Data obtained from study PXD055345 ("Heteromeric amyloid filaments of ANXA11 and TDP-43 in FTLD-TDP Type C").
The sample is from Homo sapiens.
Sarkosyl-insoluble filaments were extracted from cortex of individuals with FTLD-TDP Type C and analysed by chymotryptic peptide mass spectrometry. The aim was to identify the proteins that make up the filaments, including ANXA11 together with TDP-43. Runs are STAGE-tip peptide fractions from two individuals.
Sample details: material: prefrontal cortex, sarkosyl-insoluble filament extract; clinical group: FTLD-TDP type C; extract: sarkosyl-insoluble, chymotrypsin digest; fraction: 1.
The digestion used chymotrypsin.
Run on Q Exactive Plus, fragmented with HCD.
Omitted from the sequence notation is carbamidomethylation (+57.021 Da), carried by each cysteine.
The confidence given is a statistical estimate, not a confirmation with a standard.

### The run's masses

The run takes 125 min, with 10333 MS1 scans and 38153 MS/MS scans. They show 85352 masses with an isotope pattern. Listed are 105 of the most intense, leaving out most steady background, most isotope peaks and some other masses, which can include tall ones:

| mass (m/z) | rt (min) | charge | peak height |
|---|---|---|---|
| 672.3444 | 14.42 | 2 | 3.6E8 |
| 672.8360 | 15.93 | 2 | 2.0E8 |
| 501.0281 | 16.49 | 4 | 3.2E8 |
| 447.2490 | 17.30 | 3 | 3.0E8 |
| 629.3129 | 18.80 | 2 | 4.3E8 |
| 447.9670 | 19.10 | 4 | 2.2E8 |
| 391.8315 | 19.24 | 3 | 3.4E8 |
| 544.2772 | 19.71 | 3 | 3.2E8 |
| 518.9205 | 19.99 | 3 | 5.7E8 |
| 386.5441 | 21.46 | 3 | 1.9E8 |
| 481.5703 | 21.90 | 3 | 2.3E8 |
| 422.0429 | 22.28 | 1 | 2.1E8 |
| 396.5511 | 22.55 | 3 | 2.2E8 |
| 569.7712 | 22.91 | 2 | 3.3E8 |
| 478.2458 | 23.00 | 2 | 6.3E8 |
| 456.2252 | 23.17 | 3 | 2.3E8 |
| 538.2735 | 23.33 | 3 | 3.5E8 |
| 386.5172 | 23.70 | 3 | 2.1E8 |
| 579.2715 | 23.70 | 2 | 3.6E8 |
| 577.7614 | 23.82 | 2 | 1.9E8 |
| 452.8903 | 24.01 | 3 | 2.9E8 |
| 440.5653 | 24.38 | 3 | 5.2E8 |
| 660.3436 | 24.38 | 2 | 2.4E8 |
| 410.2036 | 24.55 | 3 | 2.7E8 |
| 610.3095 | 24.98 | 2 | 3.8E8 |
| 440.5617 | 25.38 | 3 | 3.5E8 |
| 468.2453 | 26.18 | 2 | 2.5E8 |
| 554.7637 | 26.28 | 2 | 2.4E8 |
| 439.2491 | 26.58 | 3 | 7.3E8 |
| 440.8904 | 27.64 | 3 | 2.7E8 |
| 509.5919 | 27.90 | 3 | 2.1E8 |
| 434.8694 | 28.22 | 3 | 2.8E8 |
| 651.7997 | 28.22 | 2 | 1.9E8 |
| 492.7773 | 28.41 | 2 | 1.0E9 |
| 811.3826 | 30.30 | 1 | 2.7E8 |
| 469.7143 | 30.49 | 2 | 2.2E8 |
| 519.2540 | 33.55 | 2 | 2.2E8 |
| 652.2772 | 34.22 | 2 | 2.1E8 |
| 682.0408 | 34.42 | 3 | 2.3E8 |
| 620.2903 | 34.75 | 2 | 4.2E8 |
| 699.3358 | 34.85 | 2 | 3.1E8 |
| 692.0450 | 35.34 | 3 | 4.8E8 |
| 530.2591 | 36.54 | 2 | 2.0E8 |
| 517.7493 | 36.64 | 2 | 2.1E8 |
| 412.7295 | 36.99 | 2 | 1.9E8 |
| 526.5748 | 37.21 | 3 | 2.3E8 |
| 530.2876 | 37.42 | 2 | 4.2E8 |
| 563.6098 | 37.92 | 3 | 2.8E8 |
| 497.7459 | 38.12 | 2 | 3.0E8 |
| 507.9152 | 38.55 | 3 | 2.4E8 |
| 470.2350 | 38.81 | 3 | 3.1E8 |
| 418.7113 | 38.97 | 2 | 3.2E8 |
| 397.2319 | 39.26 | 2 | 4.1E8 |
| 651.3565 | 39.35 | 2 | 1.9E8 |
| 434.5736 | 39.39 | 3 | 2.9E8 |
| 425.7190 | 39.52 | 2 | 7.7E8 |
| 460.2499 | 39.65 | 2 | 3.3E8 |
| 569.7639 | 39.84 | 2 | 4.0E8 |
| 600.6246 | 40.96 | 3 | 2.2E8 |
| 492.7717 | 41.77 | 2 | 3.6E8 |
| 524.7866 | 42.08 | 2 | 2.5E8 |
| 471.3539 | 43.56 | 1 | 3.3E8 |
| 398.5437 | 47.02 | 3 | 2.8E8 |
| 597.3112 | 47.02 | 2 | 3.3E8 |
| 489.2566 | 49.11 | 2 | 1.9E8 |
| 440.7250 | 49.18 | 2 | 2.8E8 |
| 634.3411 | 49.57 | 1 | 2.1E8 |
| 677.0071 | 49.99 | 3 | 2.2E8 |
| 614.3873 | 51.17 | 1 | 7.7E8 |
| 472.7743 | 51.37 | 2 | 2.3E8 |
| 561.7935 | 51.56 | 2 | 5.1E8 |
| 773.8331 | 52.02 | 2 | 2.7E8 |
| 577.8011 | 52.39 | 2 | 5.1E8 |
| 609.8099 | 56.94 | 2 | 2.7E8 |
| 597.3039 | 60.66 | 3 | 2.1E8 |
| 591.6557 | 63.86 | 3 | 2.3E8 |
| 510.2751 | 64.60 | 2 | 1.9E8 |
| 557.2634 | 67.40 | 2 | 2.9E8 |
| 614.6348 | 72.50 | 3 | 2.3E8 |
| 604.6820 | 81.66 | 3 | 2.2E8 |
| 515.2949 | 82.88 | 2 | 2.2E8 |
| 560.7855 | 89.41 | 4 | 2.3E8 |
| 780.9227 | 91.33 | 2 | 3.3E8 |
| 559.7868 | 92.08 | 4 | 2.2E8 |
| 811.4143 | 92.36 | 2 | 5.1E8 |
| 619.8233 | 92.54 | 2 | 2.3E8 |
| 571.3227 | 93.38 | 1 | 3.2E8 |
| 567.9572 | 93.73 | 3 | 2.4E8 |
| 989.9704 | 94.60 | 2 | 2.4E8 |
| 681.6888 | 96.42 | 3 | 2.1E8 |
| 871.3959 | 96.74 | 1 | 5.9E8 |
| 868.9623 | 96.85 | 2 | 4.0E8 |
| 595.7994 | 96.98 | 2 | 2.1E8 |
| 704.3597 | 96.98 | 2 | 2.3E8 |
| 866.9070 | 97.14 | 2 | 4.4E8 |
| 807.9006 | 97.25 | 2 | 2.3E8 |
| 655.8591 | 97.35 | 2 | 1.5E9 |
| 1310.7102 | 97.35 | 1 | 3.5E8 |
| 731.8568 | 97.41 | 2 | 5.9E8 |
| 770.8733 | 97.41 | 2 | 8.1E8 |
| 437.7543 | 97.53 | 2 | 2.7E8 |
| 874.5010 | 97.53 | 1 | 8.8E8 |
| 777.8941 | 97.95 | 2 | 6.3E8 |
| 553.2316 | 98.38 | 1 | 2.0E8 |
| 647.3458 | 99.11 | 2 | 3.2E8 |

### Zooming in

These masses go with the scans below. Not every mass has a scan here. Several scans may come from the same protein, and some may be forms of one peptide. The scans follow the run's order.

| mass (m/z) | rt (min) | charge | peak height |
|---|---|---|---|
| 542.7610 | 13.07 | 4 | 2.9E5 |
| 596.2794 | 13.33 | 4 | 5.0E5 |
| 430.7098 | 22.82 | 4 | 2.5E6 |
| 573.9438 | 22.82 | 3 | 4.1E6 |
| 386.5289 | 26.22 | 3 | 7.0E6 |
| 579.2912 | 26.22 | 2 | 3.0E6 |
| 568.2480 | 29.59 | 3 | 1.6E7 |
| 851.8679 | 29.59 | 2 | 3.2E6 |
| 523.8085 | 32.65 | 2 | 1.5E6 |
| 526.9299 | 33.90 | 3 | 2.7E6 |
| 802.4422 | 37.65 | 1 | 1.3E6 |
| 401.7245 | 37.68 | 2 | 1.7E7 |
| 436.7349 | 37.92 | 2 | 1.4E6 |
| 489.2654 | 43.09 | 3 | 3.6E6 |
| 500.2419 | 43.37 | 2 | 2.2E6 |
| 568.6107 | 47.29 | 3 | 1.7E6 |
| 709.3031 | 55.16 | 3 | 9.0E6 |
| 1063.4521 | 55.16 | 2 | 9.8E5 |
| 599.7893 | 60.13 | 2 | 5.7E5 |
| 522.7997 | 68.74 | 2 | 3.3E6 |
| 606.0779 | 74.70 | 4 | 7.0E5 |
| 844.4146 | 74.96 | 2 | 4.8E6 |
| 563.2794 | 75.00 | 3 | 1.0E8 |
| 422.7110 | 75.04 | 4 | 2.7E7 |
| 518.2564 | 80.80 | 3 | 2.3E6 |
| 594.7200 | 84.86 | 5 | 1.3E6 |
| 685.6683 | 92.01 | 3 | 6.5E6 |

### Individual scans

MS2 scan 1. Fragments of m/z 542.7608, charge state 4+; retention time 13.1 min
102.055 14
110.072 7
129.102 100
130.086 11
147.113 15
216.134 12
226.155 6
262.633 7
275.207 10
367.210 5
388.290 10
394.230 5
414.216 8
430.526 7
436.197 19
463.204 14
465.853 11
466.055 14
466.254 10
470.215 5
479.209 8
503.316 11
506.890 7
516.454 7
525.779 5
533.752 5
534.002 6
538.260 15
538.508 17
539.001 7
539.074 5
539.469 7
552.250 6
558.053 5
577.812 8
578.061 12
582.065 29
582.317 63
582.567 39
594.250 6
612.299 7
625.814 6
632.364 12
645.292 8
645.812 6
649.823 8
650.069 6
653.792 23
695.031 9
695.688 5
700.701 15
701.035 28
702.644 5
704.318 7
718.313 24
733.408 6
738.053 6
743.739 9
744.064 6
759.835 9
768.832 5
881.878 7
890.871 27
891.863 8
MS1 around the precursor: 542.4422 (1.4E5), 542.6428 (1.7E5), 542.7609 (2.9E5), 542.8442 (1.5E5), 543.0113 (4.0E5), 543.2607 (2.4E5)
Leading candidate: EREHQEREPDETEDIKK (confidence 0.99)
Peak assignments: [(129.102, "y1-H2O"), (890.871, "b14++"), (718.313, "b11++"), (653.792, "b10++"), (436.197, "b10+++"), (538.508, "prec-NH3++++"), (147.113, "y1"), (538.260, "prec-H2O++++"), (102.055, "a1"), (632.364, "y5"), (503.316, "y4"), (130.086, "y1-NH3"), (275.207, "y2"), (388.290, "y3"), (759.835, "b12-H2O++"), (479.209, "b11+++"), (881.878, "b14-H2O++"), (110.072, "immonium H"), (594.250, "b14+++"), (733.408, "y6"), (552.250, "b4"), (768.832, "b12++"), (367.210, "y6++")]

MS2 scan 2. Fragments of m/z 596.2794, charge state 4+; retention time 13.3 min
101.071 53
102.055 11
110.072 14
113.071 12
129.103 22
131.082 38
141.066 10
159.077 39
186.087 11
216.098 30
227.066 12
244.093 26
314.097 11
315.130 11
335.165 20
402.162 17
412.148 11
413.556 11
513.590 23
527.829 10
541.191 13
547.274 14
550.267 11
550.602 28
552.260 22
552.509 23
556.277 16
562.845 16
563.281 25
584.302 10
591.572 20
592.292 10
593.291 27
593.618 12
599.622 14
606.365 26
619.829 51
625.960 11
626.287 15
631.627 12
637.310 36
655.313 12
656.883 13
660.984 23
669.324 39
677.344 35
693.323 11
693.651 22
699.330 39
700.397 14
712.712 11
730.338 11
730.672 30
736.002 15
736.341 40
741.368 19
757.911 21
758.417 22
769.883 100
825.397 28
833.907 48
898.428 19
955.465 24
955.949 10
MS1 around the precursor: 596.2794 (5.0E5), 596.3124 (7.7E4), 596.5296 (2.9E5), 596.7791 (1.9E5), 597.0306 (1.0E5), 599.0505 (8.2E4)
Leading candidate: ASQDANEQGQDLGKRDHHGRY (confidence 0.99)
Peak assignments: [(769.883, "y13++"), (101.071, "immonium Q"), (619.829, "y10++"), (833.907, "y14++"), (669.324, "y5"), (699.330, "y18+++"), (159.077, "b2"), (131.082, "a2"), (637.310, "y16+++"), (677.344, "y11++"), (216.098, "internal-SQ"), (825.397, "y14-NH3++"), (244.093, "internal-QD"), (563.281, "y9++"), (955.465, "y16++"), (660.984, "y17+++"), (513.590, "y13+++"), (335.165, "y5++"), (741.368, "y12++"), (898.428, "y15++"), (402.162, "b4"), (556.277, "y14+++"), (110.072, "immonium H"), (315.130, "internal-QDA"), (186.087, "internal-AN"), (413.556, "y10+++"), (102.055, "immonium E"), (141.066, "b2-H2O")]

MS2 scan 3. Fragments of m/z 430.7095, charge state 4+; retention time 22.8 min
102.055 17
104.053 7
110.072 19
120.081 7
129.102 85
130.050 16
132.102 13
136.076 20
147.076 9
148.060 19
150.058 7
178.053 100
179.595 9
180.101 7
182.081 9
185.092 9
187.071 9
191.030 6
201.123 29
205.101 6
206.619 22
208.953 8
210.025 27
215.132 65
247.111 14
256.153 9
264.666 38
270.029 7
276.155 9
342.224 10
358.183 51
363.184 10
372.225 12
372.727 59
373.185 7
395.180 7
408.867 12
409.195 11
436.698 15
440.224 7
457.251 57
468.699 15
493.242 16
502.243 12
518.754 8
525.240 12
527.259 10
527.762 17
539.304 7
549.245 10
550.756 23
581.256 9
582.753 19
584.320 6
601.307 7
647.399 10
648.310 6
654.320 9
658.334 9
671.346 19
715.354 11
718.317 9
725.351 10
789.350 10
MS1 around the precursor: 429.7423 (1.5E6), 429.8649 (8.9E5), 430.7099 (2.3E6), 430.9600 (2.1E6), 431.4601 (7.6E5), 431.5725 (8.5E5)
Leading candidate: SNRVVDLM(+15.99)AHM(+15.99)ASKE (confidence 0.99)
Peak assignments: [(457.251, "b4"), (358.183, "b3"), (550.756, "y10-CH4SO++"), (148.060, "y1"), (110.072, "immonium H"), (582.753, "y10++"), (671.346, "b6"), (102.055, "immonium E"), (130.050, "y1-H2O"), (493.242, "b9-NH3++"), (468.699, "y8++"), (436.698, "y8-CH4SO++"), (525.240, "y9++"), (789.350, "y7"), (363.184, "y3"), (654.320, "b6-NH3"), (179.595, "b3++"), (276.155, "y2"), (581.256, "y5"), (718.317, "y6"), (440.224, "b4-NH3"), (104.053, "immonium M"), (395.180, "y7++")]

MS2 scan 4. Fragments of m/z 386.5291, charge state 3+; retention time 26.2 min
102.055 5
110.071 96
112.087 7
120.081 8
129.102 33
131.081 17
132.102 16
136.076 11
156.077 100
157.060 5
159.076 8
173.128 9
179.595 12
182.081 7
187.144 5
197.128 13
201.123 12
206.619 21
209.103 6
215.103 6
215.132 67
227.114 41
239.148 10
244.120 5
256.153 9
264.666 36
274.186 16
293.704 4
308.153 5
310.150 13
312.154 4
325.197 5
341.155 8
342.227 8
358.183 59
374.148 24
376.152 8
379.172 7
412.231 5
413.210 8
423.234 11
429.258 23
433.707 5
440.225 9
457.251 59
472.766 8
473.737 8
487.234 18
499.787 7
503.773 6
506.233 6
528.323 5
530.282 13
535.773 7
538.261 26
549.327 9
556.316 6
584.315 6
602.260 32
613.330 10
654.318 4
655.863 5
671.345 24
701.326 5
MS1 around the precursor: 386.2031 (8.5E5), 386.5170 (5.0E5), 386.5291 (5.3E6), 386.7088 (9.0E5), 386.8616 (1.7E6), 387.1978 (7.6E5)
Compared with scan 3, this peptide measures about 562.24 Da lighter. Shared peaks include scan 3's b3, b3++, b4 and b6. Shifted by that mass, divided by the ion's charge: that scan's y6 to 156.077 (y1 here), y7 to 227.114 (y2 here), y9++ to 244.120 (y4++ here).
Leading candidate: SNRVVDLM(+15.99)AH (confidence 0.99)
Peak assignments: [(156.077, "y1"), (110.071, "immonium H"), (358.183, "b3"), (457.251, "b4"), (227.114, "y2"), (602.260, "y5"), (538.261, "y5-CH4SO"), (374.148, "y3"), (671.345, "b6"), (429.258, "a4"), (487.234, "y4"), (310.150, "y3-CH4SO"), (179.595, "b3++"), (423.234, "y4-CH4SO"), (440.225, "b4-NH3"), (376.152, "internal-DLM(+15.99)"), (341.155, "b3-NH3"), (535.773, "y9++"), (112.087, "immonium R-NH3"), (209.103, "y2-H2O"), (556.316, "b5"), (215.103, "internal-VD"), (503.773, "y9-CH4SO++"), (528.323, "a5"), (244.120, "y4++"), (701.326, "y6"), (654.318, "b6-NH3")]

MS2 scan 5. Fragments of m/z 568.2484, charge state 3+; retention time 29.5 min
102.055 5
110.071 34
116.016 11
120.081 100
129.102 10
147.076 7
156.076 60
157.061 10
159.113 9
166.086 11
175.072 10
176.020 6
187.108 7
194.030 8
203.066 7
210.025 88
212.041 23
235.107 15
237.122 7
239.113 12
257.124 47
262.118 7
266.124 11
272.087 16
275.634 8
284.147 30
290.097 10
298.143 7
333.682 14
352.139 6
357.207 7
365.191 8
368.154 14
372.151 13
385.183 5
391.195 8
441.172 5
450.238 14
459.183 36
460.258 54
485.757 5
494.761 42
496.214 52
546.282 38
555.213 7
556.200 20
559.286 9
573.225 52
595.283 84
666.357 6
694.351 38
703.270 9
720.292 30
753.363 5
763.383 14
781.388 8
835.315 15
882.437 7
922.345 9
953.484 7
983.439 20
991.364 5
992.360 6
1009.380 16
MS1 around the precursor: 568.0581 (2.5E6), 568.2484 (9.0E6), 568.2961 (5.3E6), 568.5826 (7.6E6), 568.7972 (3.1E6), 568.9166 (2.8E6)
Leading candidate: TEHQVVSSDFNSDTH (confidence 0.99)
Peak assignments: [(120.081, "immonium F"), (595.283, "b5"), (156.076, "y1"), (573.225, "y5"), (496.214, "b4"), (257.124, "y2"), (694.351, "b6"), (459.183, "y4"), (110.071, "immonium H"), (720.292, "y6"), (983.439, "b9"), (556.200, "y5-NH3"), (272.087, "internal-SSD-H2O"), (1009.380, "y9"), (835.315, "y7"), (368.154, "b3"), (372.151, "y3"), (239.113, "y2-H2O"), (266.124, "internal-HQ"), (175.072, "internal-SS"), (290.097, "internal-SSD"), (157.061, "internal-SS-H2O"), (159.113, "internal-VS-CO"), (703.270, "y6-NH3"), (922.345, "y8"), (365.191, "internal-HQV"), (391.195, "b7++"), (781.388, "b7"), (298.143, "b5++"), (262.118, "internal-FN"), (203.066, "internal-SD"), (187.108, "internal-VS"), (147.076, "internal-SS-CO"), (555.213, "y5-H2O"), (992.360, "y9-NH3"), (666.357, "a6"), (352.139, "y6-NH3++"), (441.172, "y4-H2O"), (991.364, "y9-H2O"), (102.055, "immonium E")]

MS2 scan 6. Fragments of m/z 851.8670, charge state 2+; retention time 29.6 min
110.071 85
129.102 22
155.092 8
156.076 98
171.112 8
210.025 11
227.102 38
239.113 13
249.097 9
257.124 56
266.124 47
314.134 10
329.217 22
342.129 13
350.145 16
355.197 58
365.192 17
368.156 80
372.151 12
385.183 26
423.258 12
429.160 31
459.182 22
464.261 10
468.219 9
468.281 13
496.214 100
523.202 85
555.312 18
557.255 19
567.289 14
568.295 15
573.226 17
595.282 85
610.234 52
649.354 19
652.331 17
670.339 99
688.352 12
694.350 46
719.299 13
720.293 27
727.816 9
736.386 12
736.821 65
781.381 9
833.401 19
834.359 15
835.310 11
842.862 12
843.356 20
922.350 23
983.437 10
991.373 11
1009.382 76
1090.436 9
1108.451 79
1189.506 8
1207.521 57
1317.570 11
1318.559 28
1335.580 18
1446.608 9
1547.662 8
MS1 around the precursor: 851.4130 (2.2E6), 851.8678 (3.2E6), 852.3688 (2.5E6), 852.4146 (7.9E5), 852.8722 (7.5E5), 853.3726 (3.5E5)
The same neutral mass as scan 5, at another charge and at about the same time. Recurring here: scan 5's y1, y2, y3, y4, y5, y6, y8 and y9.
Leading candidate: TEHQVVSSDFNSDTH (confidence 0.99)
Peak assignments: [(496.214, "b4"), (156.076, "y1"), (110.071, "immonium H"), (595.282, "b5"), (368.156, "b3"), (1108.451, "y10"), (1009.382, "y9"), (736.821, "y13++"), (1207.521, "y11"), (257.124, "y2"), (266.124, "internal-HQ"), (694.350, "b6"), (1318.559, "y12-NH3"), (720.293, "y6"), (922.350, "y8"), (459.182, "y4"), (843.356, "prec-NH3++"), (1335.580, "y12"), (365.192, "internal-HQV"), (573.226, "y5"), (350.145, "b3-H2O"), (567.289, "a5"), (239.113, "y2-H2O"), (842.862, "prec-H2O++"), (372.151, "y3"), (1317.570, "y12-H2O"), (991.373, "y9-H2O"), (983.437, "b9"), (464.261, "internal-HQVV"), (1090.436, "y10-H2O"), (1446.608, "b13"), (468.219, "a4"), (727.816, "y13-H2O++"), (781.381, "b7"), (1189.506, "y11-H2O"), (1547.662, "b14")]

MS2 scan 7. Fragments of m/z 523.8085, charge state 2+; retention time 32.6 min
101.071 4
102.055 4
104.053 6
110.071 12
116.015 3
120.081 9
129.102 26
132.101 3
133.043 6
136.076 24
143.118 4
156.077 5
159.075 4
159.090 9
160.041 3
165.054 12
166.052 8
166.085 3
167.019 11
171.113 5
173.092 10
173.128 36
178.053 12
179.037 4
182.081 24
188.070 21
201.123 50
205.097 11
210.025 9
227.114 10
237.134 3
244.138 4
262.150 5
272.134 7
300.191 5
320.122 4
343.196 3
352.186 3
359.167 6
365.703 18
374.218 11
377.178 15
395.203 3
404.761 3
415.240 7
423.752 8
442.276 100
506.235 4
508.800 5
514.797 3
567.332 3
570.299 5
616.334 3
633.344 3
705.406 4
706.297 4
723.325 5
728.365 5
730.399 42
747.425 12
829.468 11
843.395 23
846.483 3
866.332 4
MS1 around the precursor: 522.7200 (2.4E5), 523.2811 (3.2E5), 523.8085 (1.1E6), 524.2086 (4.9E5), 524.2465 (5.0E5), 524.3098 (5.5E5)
Leading candidate: SIVPVRRGY (confidence 0.85) or something unlisted (confidence 0.15)
Peak assignments: [(201.123, "b2"), (730.399, "y6-NH3"), (173.128, "a2"), (182.081, "y1"), (136.076, "immonium Y"), (365.703, "y6-NH3++"), (747.425, "y6"), (829.468, "y7-NH3"), (374.218, "y6++"), (423.752, "y7++"), (415.240, "y7-NH3++"), (300.191, "b3"), (395.203, "y3"), (404.761, "b7++"), (633.344, "y5-NH3")]

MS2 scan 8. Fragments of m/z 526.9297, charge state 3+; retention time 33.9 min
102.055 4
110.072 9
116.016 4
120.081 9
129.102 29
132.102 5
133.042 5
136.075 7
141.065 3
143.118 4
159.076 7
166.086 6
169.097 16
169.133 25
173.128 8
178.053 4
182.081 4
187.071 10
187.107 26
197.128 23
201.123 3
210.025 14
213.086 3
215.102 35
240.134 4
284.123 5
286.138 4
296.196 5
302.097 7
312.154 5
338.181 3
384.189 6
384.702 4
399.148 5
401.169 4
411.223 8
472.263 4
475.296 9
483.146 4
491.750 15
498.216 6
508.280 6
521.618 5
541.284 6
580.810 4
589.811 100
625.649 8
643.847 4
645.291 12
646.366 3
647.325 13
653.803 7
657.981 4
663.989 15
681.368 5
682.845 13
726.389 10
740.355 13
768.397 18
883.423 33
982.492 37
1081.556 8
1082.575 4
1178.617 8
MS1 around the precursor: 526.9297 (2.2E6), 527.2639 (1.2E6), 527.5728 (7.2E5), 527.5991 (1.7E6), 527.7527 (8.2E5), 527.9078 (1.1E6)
Leading candidate: VDADPVVDSSQKRY (confidence 0.99)
Peak assignments: [(589.811, "y10++"), (982.492, "y8"), (215.102, "b2"), (883.423, "y7"), (187.107, "a2"), (169.133, "internal-PV-CO"), (197.128, "internal-PV"), (768.397, "y6"), (491.750, "y8++"), (682.845, "y12++"), (740.355, "y13++"), (647.325, "y11++"), (187.071, "internal-DA"), (1081.556, "y9"), (411.223, "internal-DPVV"), (1178.617, "y10"), (159.076, "internal-DA-CO"), (302.097, "internal-DAD"), (136.075, "immonium Y"), (541.284, "y9++"), (498.216, "b5"), (296.196, "internal-PVV"), (681.368, "y5"), (399.148, "internal-DADP"), (312.154, "internal-DPV"), (284.123, "internal-ADP"), (384.702, "y6++"), (182.081, "y1"), (286.138, "b3"), (580.810, "y10-H2O++"), (401.169, "b4"), (338.181, "y2"), (213.086, "internal-DP")]

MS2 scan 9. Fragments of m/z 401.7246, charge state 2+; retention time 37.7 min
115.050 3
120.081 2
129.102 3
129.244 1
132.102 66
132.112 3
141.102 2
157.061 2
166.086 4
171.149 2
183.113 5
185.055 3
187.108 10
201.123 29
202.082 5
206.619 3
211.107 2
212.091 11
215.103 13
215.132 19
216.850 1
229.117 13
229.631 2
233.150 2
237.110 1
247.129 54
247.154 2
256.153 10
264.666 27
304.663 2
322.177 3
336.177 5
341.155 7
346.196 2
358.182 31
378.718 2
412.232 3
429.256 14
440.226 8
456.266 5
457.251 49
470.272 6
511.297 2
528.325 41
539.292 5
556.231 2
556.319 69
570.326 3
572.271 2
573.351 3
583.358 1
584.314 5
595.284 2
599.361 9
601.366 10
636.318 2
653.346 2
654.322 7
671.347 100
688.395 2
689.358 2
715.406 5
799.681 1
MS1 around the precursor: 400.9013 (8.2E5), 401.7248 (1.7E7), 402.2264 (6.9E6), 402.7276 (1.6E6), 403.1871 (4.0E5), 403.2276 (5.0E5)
Relative to scan 4, the neutral mass is about 355.13 Da lighter. Shared peaks include scan 4's b3, b4, b5 and b6. Moved by the same mass: scan 4's y4 to 132.102 (y1 here), y5 to 247.129 (y2 here), y6 to 346.196 (y3 here).
Leading candidate: SNRVVDL (confidence 0.95)
Peak assignments: [(671.347, "b6"), (556.319, "b5"), (132.102, "y1"), (247.129, "y2"), (457.251, "b4"), (528.325, "a5"), (358.182, "b3"), (429.256, "a4"), (229.117, "y2-H2O"), (215.103, "internal-VD"), (187.108, "internal-VD-CO"), (601.366, "y5"), (440.226, "b4-NH3"), (341.155, "b3-NH3"), (654.322, "b6-NH3"), (470.272, "internal-RVVD"), (336.177, "b6++"), (539.292, "b5-NH3"), (715.406, "y6"), (202.082, "b2"), (185.055, "b2-NH3"), (346.196, "y3"), (583.358, "y5-H2O")]

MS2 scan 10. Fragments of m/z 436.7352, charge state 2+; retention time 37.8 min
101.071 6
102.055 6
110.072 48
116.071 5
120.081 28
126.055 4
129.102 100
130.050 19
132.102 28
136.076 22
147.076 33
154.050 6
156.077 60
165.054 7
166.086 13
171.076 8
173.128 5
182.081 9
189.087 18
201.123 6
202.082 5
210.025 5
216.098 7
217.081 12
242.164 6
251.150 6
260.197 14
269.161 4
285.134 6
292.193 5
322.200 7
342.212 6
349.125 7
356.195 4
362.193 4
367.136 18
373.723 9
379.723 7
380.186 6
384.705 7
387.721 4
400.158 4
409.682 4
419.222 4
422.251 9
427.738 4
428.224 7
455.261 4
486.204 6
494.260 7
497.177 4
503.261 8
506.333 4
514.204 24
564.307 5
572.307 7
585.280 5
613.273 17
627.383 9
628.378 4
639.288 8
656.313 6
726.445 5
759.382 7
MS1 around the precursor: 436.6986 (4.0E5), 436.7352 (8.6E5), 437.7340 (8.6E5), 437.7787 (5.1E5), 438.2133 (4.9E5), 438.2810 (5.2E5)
Leading candidate: NDHFVKL (confidence 0.99)
Peak assignments: [(110.072, "immonium H"), (120.081, "immonium F"), (132.102, "y1"), (514.204, "b4"), (367.136, "b3"), (613.273, "b5"), (260.197, "y2"), (428.224, "prec-NH3++"), (322.200, "y5++"), (349.125, "b3-H2O"), (202.082, "a2"), (585.280, "a5"), (400.158, "internal-DHF"), (506.333, "y4"), (497.177, "b4-NH3")]

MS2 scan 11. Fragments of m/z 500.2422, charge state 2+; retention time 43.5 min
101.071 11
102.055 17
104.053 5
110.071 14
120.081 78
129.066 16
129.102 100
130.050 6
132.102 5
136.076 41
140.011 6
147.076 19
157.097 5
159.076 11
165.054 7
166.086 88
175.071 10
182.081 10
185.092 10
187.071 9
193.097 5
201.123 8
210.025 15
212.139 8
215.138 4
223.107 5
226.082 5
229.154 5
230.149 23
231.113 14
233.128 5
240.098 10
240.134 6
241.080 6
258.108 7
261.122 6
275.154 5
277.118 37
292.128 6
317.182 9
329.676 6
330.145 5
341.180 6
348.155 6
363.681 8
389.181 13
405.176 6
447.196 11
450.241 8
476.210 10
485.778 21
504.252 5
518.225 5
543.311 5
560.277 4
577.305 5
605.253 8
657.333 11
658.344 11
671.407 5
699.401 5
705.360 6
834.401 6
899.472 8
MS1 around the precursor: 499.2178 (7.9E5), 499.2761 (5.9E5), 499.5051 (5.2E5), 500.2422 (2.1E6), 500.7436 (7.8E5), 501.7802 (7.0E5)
Leading candidate: TKSPYQEF (confidence 0.99)
Peak assignments: [(166.086, "y1"), (120.081, "immonium F"), (136.076, "immonium Y"), (277.118, "y2-H2O"), (230.149, "b2"), (102.055, "immonium E"), (389.181, "internal-PYQ"), (101.071, "immonium Q"), (317.182, "b3"), (212.139, "b2-H2O"), (705.360, "b6"), (405.176, "y3-H2O"), (348.155, "internal-SPY"), (834.401, "b7"), (577.305, "b5"), (330.145, "internal-SPY-H2O"), (518.225, "internal-PYQE"), (560.277, "b5-NH3")]

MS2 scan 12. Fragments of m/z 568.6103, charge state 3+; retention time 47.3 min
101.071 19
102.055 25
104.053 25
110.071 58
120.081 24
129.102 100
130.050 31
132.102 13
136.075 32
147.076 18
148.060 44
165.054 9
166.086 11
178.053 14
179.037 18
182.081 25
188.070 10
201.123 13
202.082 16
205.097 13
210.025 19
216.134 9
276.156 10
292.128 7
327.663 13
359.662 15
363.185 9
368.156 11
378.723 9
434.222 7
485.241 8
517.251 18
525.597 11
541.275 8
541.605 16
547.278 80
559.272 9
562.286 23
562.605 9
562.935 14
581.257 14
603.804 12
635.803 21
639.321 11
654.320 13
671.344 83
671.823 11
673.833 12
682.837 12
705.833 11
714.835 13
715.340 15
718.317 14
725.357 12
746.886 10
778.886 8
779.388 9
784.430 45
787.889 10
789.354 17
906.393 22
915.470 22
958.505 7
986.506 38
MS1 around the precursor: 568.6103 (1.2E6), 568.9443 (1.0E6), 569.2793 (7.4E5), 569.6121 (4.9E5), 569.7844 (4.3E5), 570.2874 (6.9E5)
Compared with scan 3, the neutral mass is about 16.00 Da lighter. The peaks in common include scan 3's b6, y1, y2, y3, y5, y6 and y7.
Leading candidate: SNRVVDLMAHM(+15.99)ASKE (confidence 0.99)
Peak assignments: [(671.344, "b6"), (547.278, "prec-CH4SO+++"), (110.071, "immonium H"), (784.430, "b7"), (148.060, "y1"), (986.506, "b9"), (130.050, "y1-H2O"), (104.053, "immonium M"), (102.055, "immonium E"), (562.286, "b10++"), (915.470, "b8"), (635.803, "b11++"), (789.354, "y7"), (202.082, "b2"), (359.662, "y6++"), (715.340, "b13++ M+1"), (562.935, "prec-NH3+++"), (718.317, "y6"), (581.257, "y5"), (654.320, "b6-NH3"), (327.663, "b6-NH3++"), (714.835, "b13++"), (725.357, "y7-CH4SO"), (705.833, "b13-H2O++"), (276.156, "y2"), (779.388, "b14++ M+1"), (363.185, "y3"), (562.605, "prec-H2O+++"), (216.134, "internal-SK"), (485.241, "b9-NH3++"), (778.886, "b14++"), (434.222, "y4")]

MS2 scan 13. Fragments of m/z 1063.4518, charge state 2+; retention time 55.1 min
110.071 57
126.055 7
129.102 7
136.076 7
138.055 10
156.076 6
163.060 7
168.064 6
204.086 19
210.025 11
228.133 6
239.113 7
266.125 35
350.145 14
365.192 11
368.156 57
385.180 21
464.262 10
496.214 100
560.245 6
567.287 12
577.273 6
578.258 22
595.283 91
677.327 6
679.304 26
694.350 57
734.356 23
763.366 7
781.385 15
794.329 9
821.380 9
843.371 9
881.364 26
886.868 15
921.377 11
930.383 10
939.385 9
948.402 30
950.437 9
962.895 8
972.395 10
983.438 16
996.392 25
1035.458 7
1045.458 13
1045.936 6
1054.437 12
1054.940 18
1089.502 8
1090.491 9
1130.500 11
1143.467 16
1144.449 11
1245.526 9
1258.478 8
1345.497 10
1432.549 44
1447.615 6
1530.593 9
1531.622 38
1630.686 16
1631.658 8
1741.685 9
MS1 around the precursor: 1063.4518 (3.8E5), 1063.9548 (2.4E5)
Relative to scan 5, this peptide measures about 423.17 Da heavier. The peaks in common include scan 5's b3, b4, b5, b6, b7 and b9. Moved by the same mass: that scan's y5 to 996.392 (y9 here), y6 to 1143.467 (y10 here), y7 to 1258.478 (y11 here), y8 to 1345.497 (y12 here), y9 to 1432.549 (y13 here).
Leading candidate: TEHQVVSSDFN(+0.98)SDTHSSTF (confidence 0.99)
Peak assignments: [(496.214, "b4"), (595.283, "b5"), (368.156, "b3"), (694.350, "b6"), (110.071, "immonium H"), (1432.549, "y13"), (1531.622, "y14"), (266.125, "internal-HQ"), (948.402, "y17++"), (679.304, "y6"), (881.364, "y8"), (996.392, "y9"), (578.258, "y5"), (1054.940, "prec-NH3++"), (1630.686, "y15"), (1143.467, "y10"), (983.438, "b9"), (886.868, "b16++"), (781.385, "b7"), (350.145, "b3-H2O"), (1054.437, "prec-H2O++"), (567.287, "a5"), (1130.500, "b10"), (921.377, "b17-H2O++"), (365.192, "internal-HQV"), (464.262, "internal-HQVV"), (1345.497, "y12"), (972.395, "b18-NH3++"), (930.383, "b17++"), (1245.526, "b11"), (794.329, "y7"), (939.385, "y17-H2O++"), (1258.478, "y11"), (239.113, "internal-TH"), (763.366, "b7-H2O"), (1447.615, "b13"), (228.133, "internal-QV"), (577.273, "b5-H2O"), (677.327, "b6-NH3"), (560.245, "y5-H2O")]

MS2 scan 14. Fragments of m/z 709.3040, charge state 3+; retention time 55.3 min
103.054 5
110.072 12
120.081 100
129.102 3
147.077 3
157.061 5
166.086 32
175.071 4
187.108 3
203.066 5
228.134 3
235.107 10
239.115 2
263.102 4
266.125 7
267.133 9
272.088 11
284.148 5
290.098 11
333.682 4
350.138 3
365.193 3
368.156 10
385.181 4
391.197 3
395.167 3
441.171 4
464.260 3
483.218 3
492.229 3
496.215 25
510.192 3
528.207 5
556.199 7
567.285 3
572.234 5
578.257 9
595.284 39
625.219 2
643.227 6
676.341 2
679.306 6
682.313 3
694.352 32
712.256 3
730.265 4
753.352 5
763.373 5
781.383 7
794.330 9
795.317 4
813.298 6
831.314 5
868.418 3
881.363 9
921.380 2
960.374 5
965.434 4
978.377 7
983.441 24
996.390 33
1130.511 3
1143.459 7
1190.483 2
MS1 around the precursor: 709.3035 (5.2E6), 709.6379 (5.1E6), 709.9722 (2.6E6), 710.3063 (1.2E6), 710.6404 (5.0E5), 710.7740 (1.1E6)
The same neutral mass as scan 13, at another charge and at about the same time. The peaks in common include that scan's b9, b10, y5, y6, y7, y8, y9 and y10.
Leading candidate: TEHQVVSSDFN(+0.98)SDTHSSTF (confidence 0.99)
Peak assignments: [(120.081, "immonium F"), (595.284, "b5"), (996.390, "y9"), (694.352, "b6"), (166.086, "y1"), (496.215, "b4"), (983.441, "b9"), (110.072, "immonium H"), (290.098, "internal-SSD"), (272.088, "internal-SSD-H2O"), (368.156, "b3"), (235.107, "internal-DF-CO"), (267.133, "y2"), (881.363, "y8"), (794.330, "y7"), (578.257, "y5"), (266.125, "internal-HQ"), (978.377, "y9-H2O"), (1143.459, "y10"), (781.383, "b7"), (679.306, "y6"), (572.234, "y10++"), (157.061, "internal-SS-H2O"), (203.066, "internal-SD"), (763.373, "b7-H2O"), (175.071, "internal-SS"), (263.102, "internal-DF"), (965.434, "b9-H2O"), (441.171, "internal-SDTH"), (391.197, "b7++"), (365.193, "internal-HQV"), (464.260, "internal-HQVV"), (567.285, "a5"), (228.134, "internal-QV"), (492.229, "b9++"), (187.108, "internal-VS"), (483.218, "b9-H2O++"), (1130.511, "b10"), (395.167, "internal-EHQ"), (868.418, "b8"), (147.077, "internal-SS-CO"), (921.380, "b17-H2O++"), (239.115, "internal-TH"), (676.341, "b6-H2O")]

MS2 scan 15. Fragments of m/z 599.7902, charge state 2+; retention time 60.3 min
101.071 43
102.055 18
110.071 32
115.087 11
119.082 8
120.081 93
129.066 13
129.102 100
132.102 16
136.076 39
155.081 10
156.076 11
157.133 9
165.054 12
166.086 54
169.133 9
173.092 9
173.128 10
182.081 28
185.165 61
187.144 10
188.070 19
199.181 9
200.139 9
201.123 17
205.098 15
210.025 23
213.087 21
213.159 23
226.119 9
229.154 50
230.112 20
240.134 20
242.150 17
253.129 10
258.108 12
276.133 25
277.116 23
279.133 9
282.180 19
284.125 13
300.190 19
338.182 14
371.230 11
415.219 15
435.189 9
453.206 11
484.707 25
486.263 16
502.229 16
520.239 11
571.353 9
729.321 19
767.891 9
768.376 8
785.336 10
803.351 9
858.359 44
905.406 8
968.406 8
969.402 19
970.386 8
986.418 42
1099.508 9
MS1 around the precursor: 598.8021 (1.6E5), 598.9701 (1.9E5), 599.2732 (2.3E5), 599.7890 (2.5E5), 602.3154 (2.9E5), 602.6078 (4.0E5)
Leading candidate: VLQEEFDRY (confidence 0.99)
Peak assignments: [(120.081, "immonium F"), (185.165, "a2"), (858.359, "y6"), (101.071, "immonium Q"), (986.418, "y7"), (136.076, "immonium Y"), (182.081, "y1"), (484.707, "y7-H2O++"), (213.159, "b2"), (729.321, "y5"), (969.402, "y7-NH3"), (102.055, "immonium E"), (338.182, "y2"), (453.206, "y3"), (1099.508, "y8"), (968.406, "y7-H2O")]

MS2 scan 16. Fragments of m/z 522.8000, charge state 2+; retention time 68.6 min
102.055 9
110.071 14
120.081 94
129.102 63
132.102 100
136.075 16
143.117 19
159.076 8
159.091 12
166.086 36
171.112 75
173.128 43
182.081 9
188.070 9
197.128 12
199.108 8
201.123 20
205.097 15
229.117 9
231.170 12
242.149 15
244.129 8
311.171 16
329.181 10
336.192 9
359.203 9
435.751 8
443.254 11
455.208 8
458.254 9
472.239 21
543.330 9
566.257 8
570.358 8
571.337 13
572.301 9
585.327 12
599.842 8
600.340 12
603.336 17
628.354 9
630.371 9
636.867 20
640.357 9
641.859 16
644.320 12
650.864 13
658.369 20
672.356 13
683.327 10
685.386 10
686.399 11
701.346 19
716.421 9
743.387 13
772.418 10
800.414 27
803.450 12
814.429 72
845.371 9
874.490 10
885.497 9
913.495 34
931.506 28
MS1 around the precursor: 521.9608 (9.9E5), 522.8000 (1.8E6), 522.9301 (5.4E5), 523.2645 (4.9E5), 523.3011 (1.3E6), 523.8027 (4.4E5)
Leading candidate: LGASLKDEVL (confidence 0.99)
Peak assignments: [(132.102, "y1"), (171.112, "b2"), (814.429, "b8"), (913.495, "b9"), (931.506, "y9"), (472.239, "internal-KDEV"), (143.117, "a2"), (603.336, "y5"), (311.171, "b4-H2O"), (242.149, "b3"), (585.327, "y5-H2O"), (803.450, "y7"), (231.170, "y2"), (874.490, "y8"), (329.181, "b4"), (685.386, "b7"), (102.055, "immonium E"), (885.497, "a9"), (716.421, "y6"), (570.358, "b6")]

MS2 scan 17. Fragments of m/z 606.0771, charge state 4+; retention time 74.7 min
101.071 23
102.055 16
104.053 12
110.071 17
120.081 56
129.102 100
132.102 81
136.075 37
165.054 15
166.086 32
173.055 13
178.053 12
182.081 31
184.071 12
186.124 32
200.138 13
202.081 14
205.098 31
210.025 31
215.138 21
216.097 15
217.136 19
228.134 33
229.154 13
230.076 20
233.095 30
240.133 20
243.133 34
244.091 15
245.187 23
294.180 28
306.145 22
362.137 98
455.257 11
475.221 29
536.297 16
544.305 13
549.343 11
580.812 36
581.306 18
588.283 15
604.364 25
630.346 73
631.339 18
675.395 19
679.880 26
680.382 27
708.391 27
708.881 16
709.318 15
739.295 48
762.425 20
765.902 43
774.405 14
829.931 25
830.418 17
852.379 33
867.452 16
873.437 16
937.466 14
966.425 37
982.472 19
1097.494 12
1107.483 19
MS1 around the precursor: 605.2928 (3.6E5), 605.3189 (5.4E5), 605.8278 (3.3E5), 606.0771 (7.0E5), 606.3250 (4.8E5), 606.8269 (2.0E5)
Leading candidate: NTQDHLPRVVVVGDQSAGKTSVL picked at isotope +1 (confidence 0.99)
Peak assignments: [(132.102, "y1"), (630.346, "b11++"), (765.902, "b14++"), (580.812, "b10++"), (680.382, "y14++"), (708.391, "b13++"), (679.880, "b12++"), (604.364, "y6"), (829.931, "b15++"), (101.071, "immonium Q"), (762.425, "y8"), (675.395, "y7"), (581.306, "y12++"), (110.071, "immonium H"), (873.437, "b16++"), (216.097, "b2"), (709.318, "b6"), (937.466, "b18++")]

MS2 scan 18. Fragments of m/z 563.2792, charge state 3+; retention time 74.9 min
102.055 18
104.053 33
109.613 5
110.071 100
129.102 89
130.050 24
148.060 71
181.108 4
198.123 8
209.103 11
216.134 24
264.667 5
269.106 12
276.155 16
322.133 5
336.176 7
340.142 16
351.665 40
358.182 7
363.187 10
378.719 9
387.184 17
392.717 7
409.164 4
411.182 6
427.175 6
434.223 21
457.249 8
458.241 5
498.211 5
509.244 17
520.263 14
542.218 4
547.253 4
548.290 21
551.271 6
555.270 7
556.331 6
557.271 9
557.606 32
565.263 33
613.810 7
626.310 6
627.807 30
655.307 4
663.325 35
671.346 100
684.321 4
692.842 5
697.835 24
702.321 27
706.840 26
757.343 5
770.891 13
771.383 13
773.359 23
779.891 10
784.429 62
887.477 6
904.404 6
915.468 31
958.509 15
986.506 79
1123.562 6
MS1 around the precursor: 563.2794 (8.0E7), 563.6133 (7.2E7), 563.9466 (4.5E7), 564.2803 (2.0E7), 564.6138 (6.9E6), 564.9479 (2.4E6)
Relative to scan 12, this peptide measures about 15.99 Da lighter. Recurring here: that scan's b6, b7, b8, b9, y1, y2, y3 and y4. Shifted by that mass, divided by the ion's charge: that scan's b11++ to 627.807, b13++ to 706.840, b14++ to 770.891, y5 to 565.263, y6 to 702.321.
Leading candidate: SNRVVDLMAHMASKE (confidence 0.99)
Peak assignments: [(671.346, "b6"), (110.071, "immonium H"), (986.506, "b9"), (148.060, "y1"), (784.429, "b7"), (351.665, "y6++"), (663.325, "b12++"), (104.053, "immonium M"), (565.263, "y5"), (557.606, "prec-NH3+++"), (915.468, "b8"), (627.807, "b11++"), (702.321, "y6"), (706.840, "b13++"), (697.835, "b13-H2O++"), (216.134, "internal-SK"), (130.050, "y1-H2O"), (773.359, "y7"), (434.223, "y4"), (102.055, "immonium E"), (509.244, "y9++"), (387.184, "y7++"), (276.155, "y2"), (340.142, "internal-MAH"), (958.509, "a9"), (770.891, "b14++"), (269.106, "internal-HM"), (209.103, "y4-NH3++"), (363.187, "y3"), (557.271, "prec-H2O+++"), (457.249, "b4"), (198.123, "internal-SK-H2O"), (336.176, "b6++"), (392.717, "b7++"), (358.182, "b3"), (904.404, "y8"), (411.182, "internal-AHMA"), (887.477, "a8"), (1123.562, "b10"), (427.175, "internal-HMAS"), (458.241, "b8++"), (547.253, "y5-H2O")]

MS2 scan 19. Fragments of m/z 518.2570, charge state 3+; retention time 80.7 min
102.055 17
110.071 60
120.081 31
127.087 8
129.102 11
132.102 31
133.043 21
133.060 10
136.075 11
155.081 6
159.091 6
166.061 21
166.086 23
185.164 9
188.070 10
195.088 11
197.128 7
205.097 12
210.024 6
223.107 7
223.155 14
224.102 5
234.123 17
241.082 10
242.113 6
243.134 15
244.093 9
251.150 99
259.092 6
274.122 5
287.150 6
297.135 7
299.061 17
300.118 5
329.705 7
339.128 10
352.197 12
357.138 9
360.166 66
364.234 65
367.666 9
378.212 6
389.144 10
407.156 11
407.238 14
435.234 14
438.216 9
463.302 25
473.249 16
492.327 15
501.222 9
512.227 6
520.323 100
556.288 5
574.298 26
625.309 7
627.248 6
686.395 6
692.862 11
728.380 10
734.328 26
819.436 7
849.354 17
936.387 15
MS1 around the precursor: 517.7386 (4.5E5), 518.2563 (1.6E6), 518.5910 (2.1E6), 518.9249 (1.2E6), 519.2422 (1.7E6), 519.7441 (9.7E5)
Leading candidate: IHLVGPSDCTLHGF (confidence 0.99)
Peak assignments: [(520.323, "b5"), (251.150, "b2"), (360.166, "y3"), (364.234, "b3"), (110.071, "immonium H"), (120.081, "immonium F"), (574.298, "y5"), (734.328, "y6"), (463.302, "b4"), (166.086, "y1"), (133.043, "immonium C(cam)"), (849.354, "y7"), (473.249, "y4"), (492.327, "a5"), (936.387, "y8"), (223.155, "a2"), (407.238, "internal-HLVG"), (205.097, "y2-H2O"), (352.197, "internal-TLH"), (195.088, "internal-HG"), (357.138, "internal-GPSD"), (367.666, "y6++"), (127.087, "internal-GP-CO"), (223.107, "y2"), (819.436, "b8"), (155.081, "internal-GP"), (512.227, "internal-CTLH"), (242.113, "internal-GPS"), (686.395, "b7-H2O"), (224.102, "internal-GPS-H2O"), (300.118, "internal-PSD"), (556.288, "y5-H2O")]

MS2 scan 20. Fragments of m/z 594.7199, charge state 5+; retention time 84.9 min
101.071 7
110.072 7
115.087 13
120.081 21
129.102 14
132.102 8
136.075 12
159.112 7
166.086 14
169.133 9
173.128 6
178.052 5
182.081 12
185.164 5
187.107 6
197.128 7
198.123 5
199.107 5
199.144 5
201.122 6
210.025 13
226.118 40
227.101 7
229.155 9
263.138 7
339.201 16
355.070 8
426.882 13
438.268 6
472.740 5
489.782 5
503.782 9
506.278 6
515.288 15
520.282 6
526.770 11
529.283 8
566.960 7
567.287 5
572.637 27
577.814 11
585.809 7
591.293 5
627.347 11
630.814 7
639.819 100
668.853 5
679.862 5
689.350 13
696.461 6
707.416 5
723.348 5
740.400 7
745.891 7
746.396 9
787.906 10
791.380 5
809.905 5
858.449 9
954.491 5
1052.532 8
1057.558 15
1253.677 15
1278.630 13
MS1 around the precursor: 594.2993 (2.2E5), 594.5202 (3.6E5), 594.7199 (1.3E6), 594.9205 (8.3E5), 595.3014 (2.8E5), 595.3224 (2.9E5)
Leading candidate: VSLSQEGRSLPVPQLVPETEDEKKRF picked at isotope +1 (confidence 0.99)
Peak assignments: [(639.819, "y10++"), (226.118, "internal-PQ"), (572.637, "y14+++"), (120.081, "immonium F"), (339.201, "internal-PQL"), (515.288, "b5"), (1057.558, "b10"), (1253.677, "b12"), (166.086, "y1"), (689.350, "y11++"), (426.882, "y10+++"), (1278.630, "y10"), (526.770, "y8++"), (627.347, "b12++"), (577.814, "b11++"), (169.133, "internal-PV-CO"), (858.449, "y14++"), (746.396, "y12++ M+1"), (1052.532, "y8"), (529.283, "b10++"), (101.071, "immonium Q"), (630.814, "y10-H2O++"), (159.112, "a2"), (197.128, "internal-PV"), (745.891, "y12++"), (227.101, "internal-PE"), (520.282, "b10-H2O++"), (438.268, "internal-VPQL"), (201.122, "internal-SL"), (187.107, "b2"), (173.128, "internal-SL-CO"), (198.123, "internal-PQ-CO"), (591.293, "y9++"), (472.740, "b9++"), (707.416, "y5"), (199.107, "internal-PE-CO")]

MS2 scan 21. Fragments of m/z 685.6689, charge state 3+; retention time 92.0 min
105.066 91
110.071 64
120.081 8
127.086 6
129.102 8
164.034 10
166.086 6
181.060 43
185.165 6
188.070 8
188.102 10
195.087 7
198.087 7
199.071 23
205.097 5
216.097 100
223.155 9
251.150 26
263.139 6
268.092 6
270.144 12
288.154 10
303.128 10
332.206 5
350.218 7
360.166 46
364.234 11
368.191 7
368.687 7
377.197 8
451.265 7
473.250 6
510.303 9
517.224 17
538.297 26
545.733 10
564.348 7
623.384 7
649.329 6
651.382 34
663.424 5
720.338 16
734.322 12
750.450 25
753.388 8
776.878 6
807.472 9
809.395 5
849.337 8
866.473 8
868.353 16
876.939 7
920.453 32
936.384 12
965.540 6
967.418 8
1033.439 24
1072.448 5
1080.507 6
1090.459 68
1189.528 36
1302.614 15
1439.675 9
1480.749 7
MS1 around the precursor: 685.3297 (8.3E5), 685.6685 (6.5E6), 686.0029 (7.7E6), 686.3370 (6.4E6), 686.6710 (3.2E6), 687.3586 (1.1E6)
Compared with scan 19, the neutral mass is about 502.24 Da heavier. The peaks in common include that scan's y1, y3, y4, y6 and y8. Shifted by that mass: scan 19's b2 to 753.388 (b7 here), b3 to 866.473 (b8 here), b4 to 965.540 (b9 here).
Leading candidate: SQSSLIHLVGPSDCTLHGF (confidence 0.99)
Peak assignments: [(216.097, "b2"), (1090.459, "y10"), (110.071, "immonium H"), (360.166, "y3"), (1189.528, "y11"), (920.453, "y17++"), (251.150, "internal-IH"), (1033.439, "y9"), (199.071, "b2-NH3"), (517.224, "y9++"), (720.338, "y13++"), (1302.614, "y12"), (734.322, "y6"), (936.384, "y8"), (270.144, "internal-SSL-H2O"), (364.234, "internal-LIH"), (288.154, "internal-SSL"), (545.733, "y10++"), (188.102, "a2"), (303.128, "b3"), (223.155, "internal-IH-CO"), (1439.675, "y13"), (753.388, "b7"), (120.081, "immonium F"), (866.473, "b8"), (377.197, "b7++"), (195.087, "internal-HG"), (368.687, "b7-NH3++"), (198.087, "b2-H2O"), (368.191, "b7-H2O++"), (350.218, "internal-HLV"), (451.265, "internal-SLIH"), (876.939, "y16++"), (965.540, "b9"), (473.250, "y4"), (776.878, "y14++"), (166.086, "y1"), (1072.448, "y10-H2O"), (205.097, "y2-H2O")]

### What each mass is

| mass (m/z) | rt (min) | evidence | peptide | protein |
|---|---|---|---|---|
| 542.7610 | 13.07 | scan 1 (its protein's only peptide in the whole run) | EREHQEREPDETEDIKK | DROSHA (rests on one peptide) |
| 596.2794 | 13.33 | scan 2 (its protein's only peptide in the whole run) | ASQDANEQGQDLGKRDHHGRY | TNKS1BP1 (rests on one peptide) |
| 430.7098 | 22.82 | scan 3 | SNRVVDLM(+15.99)AHM(+15.99)ASKE | GAPDH |
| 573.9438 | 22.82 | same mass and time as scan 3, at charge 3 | SNRVVDLM(+15.99)AHM(+15.99)ASKE | GAPDH |
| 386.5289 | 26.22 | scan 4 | SNRVVDLM(+15.99)AH | GAPDH |
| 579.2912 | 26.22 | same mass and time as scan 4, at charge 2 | SNRVVDLM(+15.99)AH | GAPDH |
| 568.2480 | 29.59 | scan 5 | TEHQVVSSDFNSDTH | GAPDH |
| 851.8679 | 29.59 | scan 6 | TEHQVVSSDFNSDTH | GAPDH |
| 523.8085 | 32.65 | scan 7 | SIVPVRRGY | RPS2 |
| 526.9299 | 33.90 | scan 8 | VDADPVVDSSQKRY | ACOT7 |
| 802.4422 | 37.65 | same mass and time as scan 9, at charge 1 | SNRVVDL | GAPDH |
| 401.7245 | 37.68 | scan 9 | SNRVVDL | GAPDH |
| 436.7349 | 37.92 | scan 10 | NDHFVKL | GAPDH |
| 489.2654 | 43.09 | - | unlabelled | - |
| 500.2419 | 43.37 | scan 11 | TKSPYQEF | RPS2 |
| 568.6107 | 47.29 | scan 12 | SNRVVDLMAHM(+15.99)ASKE | GAPDH |
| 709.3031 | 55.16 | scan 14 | TEHQVVSSDFN(+0.98)SDTHSSTF | GAPDH |
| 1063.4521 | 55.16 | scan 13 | TEHQVVSSDFN(+0.98)SDTHSSTF | GAPDH |
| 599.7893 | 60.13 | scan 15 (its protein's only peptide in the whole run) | VLQEEFDRY | DPP8 (rests on one peptide) |
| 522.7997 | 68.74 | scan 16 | LGASLKDEVL | RPS2 |
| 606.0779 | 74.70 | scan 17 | NTQDHLPRVVVVGDQSAGKTSVL picked at isotope +1 | OPA1 |
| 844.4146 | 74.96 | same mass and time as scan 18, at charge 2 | SNRVVDLMAHMASKE | GAPDH |
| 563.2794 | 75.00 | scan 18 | SNRVVDLMAHMASKE | GAPDH |
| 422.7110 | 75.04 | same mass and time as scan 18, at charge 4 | SNRVVDLMAHMASKE | GAPDH |
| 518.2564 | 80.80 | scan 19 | IHLVGPSDCTLHGF | ACOT7 |
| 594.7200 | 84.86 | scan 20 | VSLSQEGRSLPVPQLVPETEDEKKRF picked at isotope +1 | ACOT7 |
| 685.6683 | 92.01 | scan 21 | SQSSLIHLVGPSDCTLHGF | ACOT7 |

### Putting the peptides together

- Scans 3, 4, 5, 6, 9, 10, 12, 13, 14 and 18: 6 peptides of Glyceraldehyde-3-phosphate dehydrogenase (GAPDH, P04406). These scans cover residues 277-295, 304-310 and 321-335 of its 335 residues.
- Scans 7, 11 and 16: 3 peptides of Small ribosomal subunit protein uS5 (RPS2, P15880). These scans cover residues 98-107, 161-169 and 262-269 of its 293 residues.
- Scans 8, 19, 20 and 21: 4 peptides of Cytosolic acyl coenzyme A thioester hydrolase (ACOT7, O00154). These scans cover residues 226-244, 310-323 and 333-358 of its 380 residues.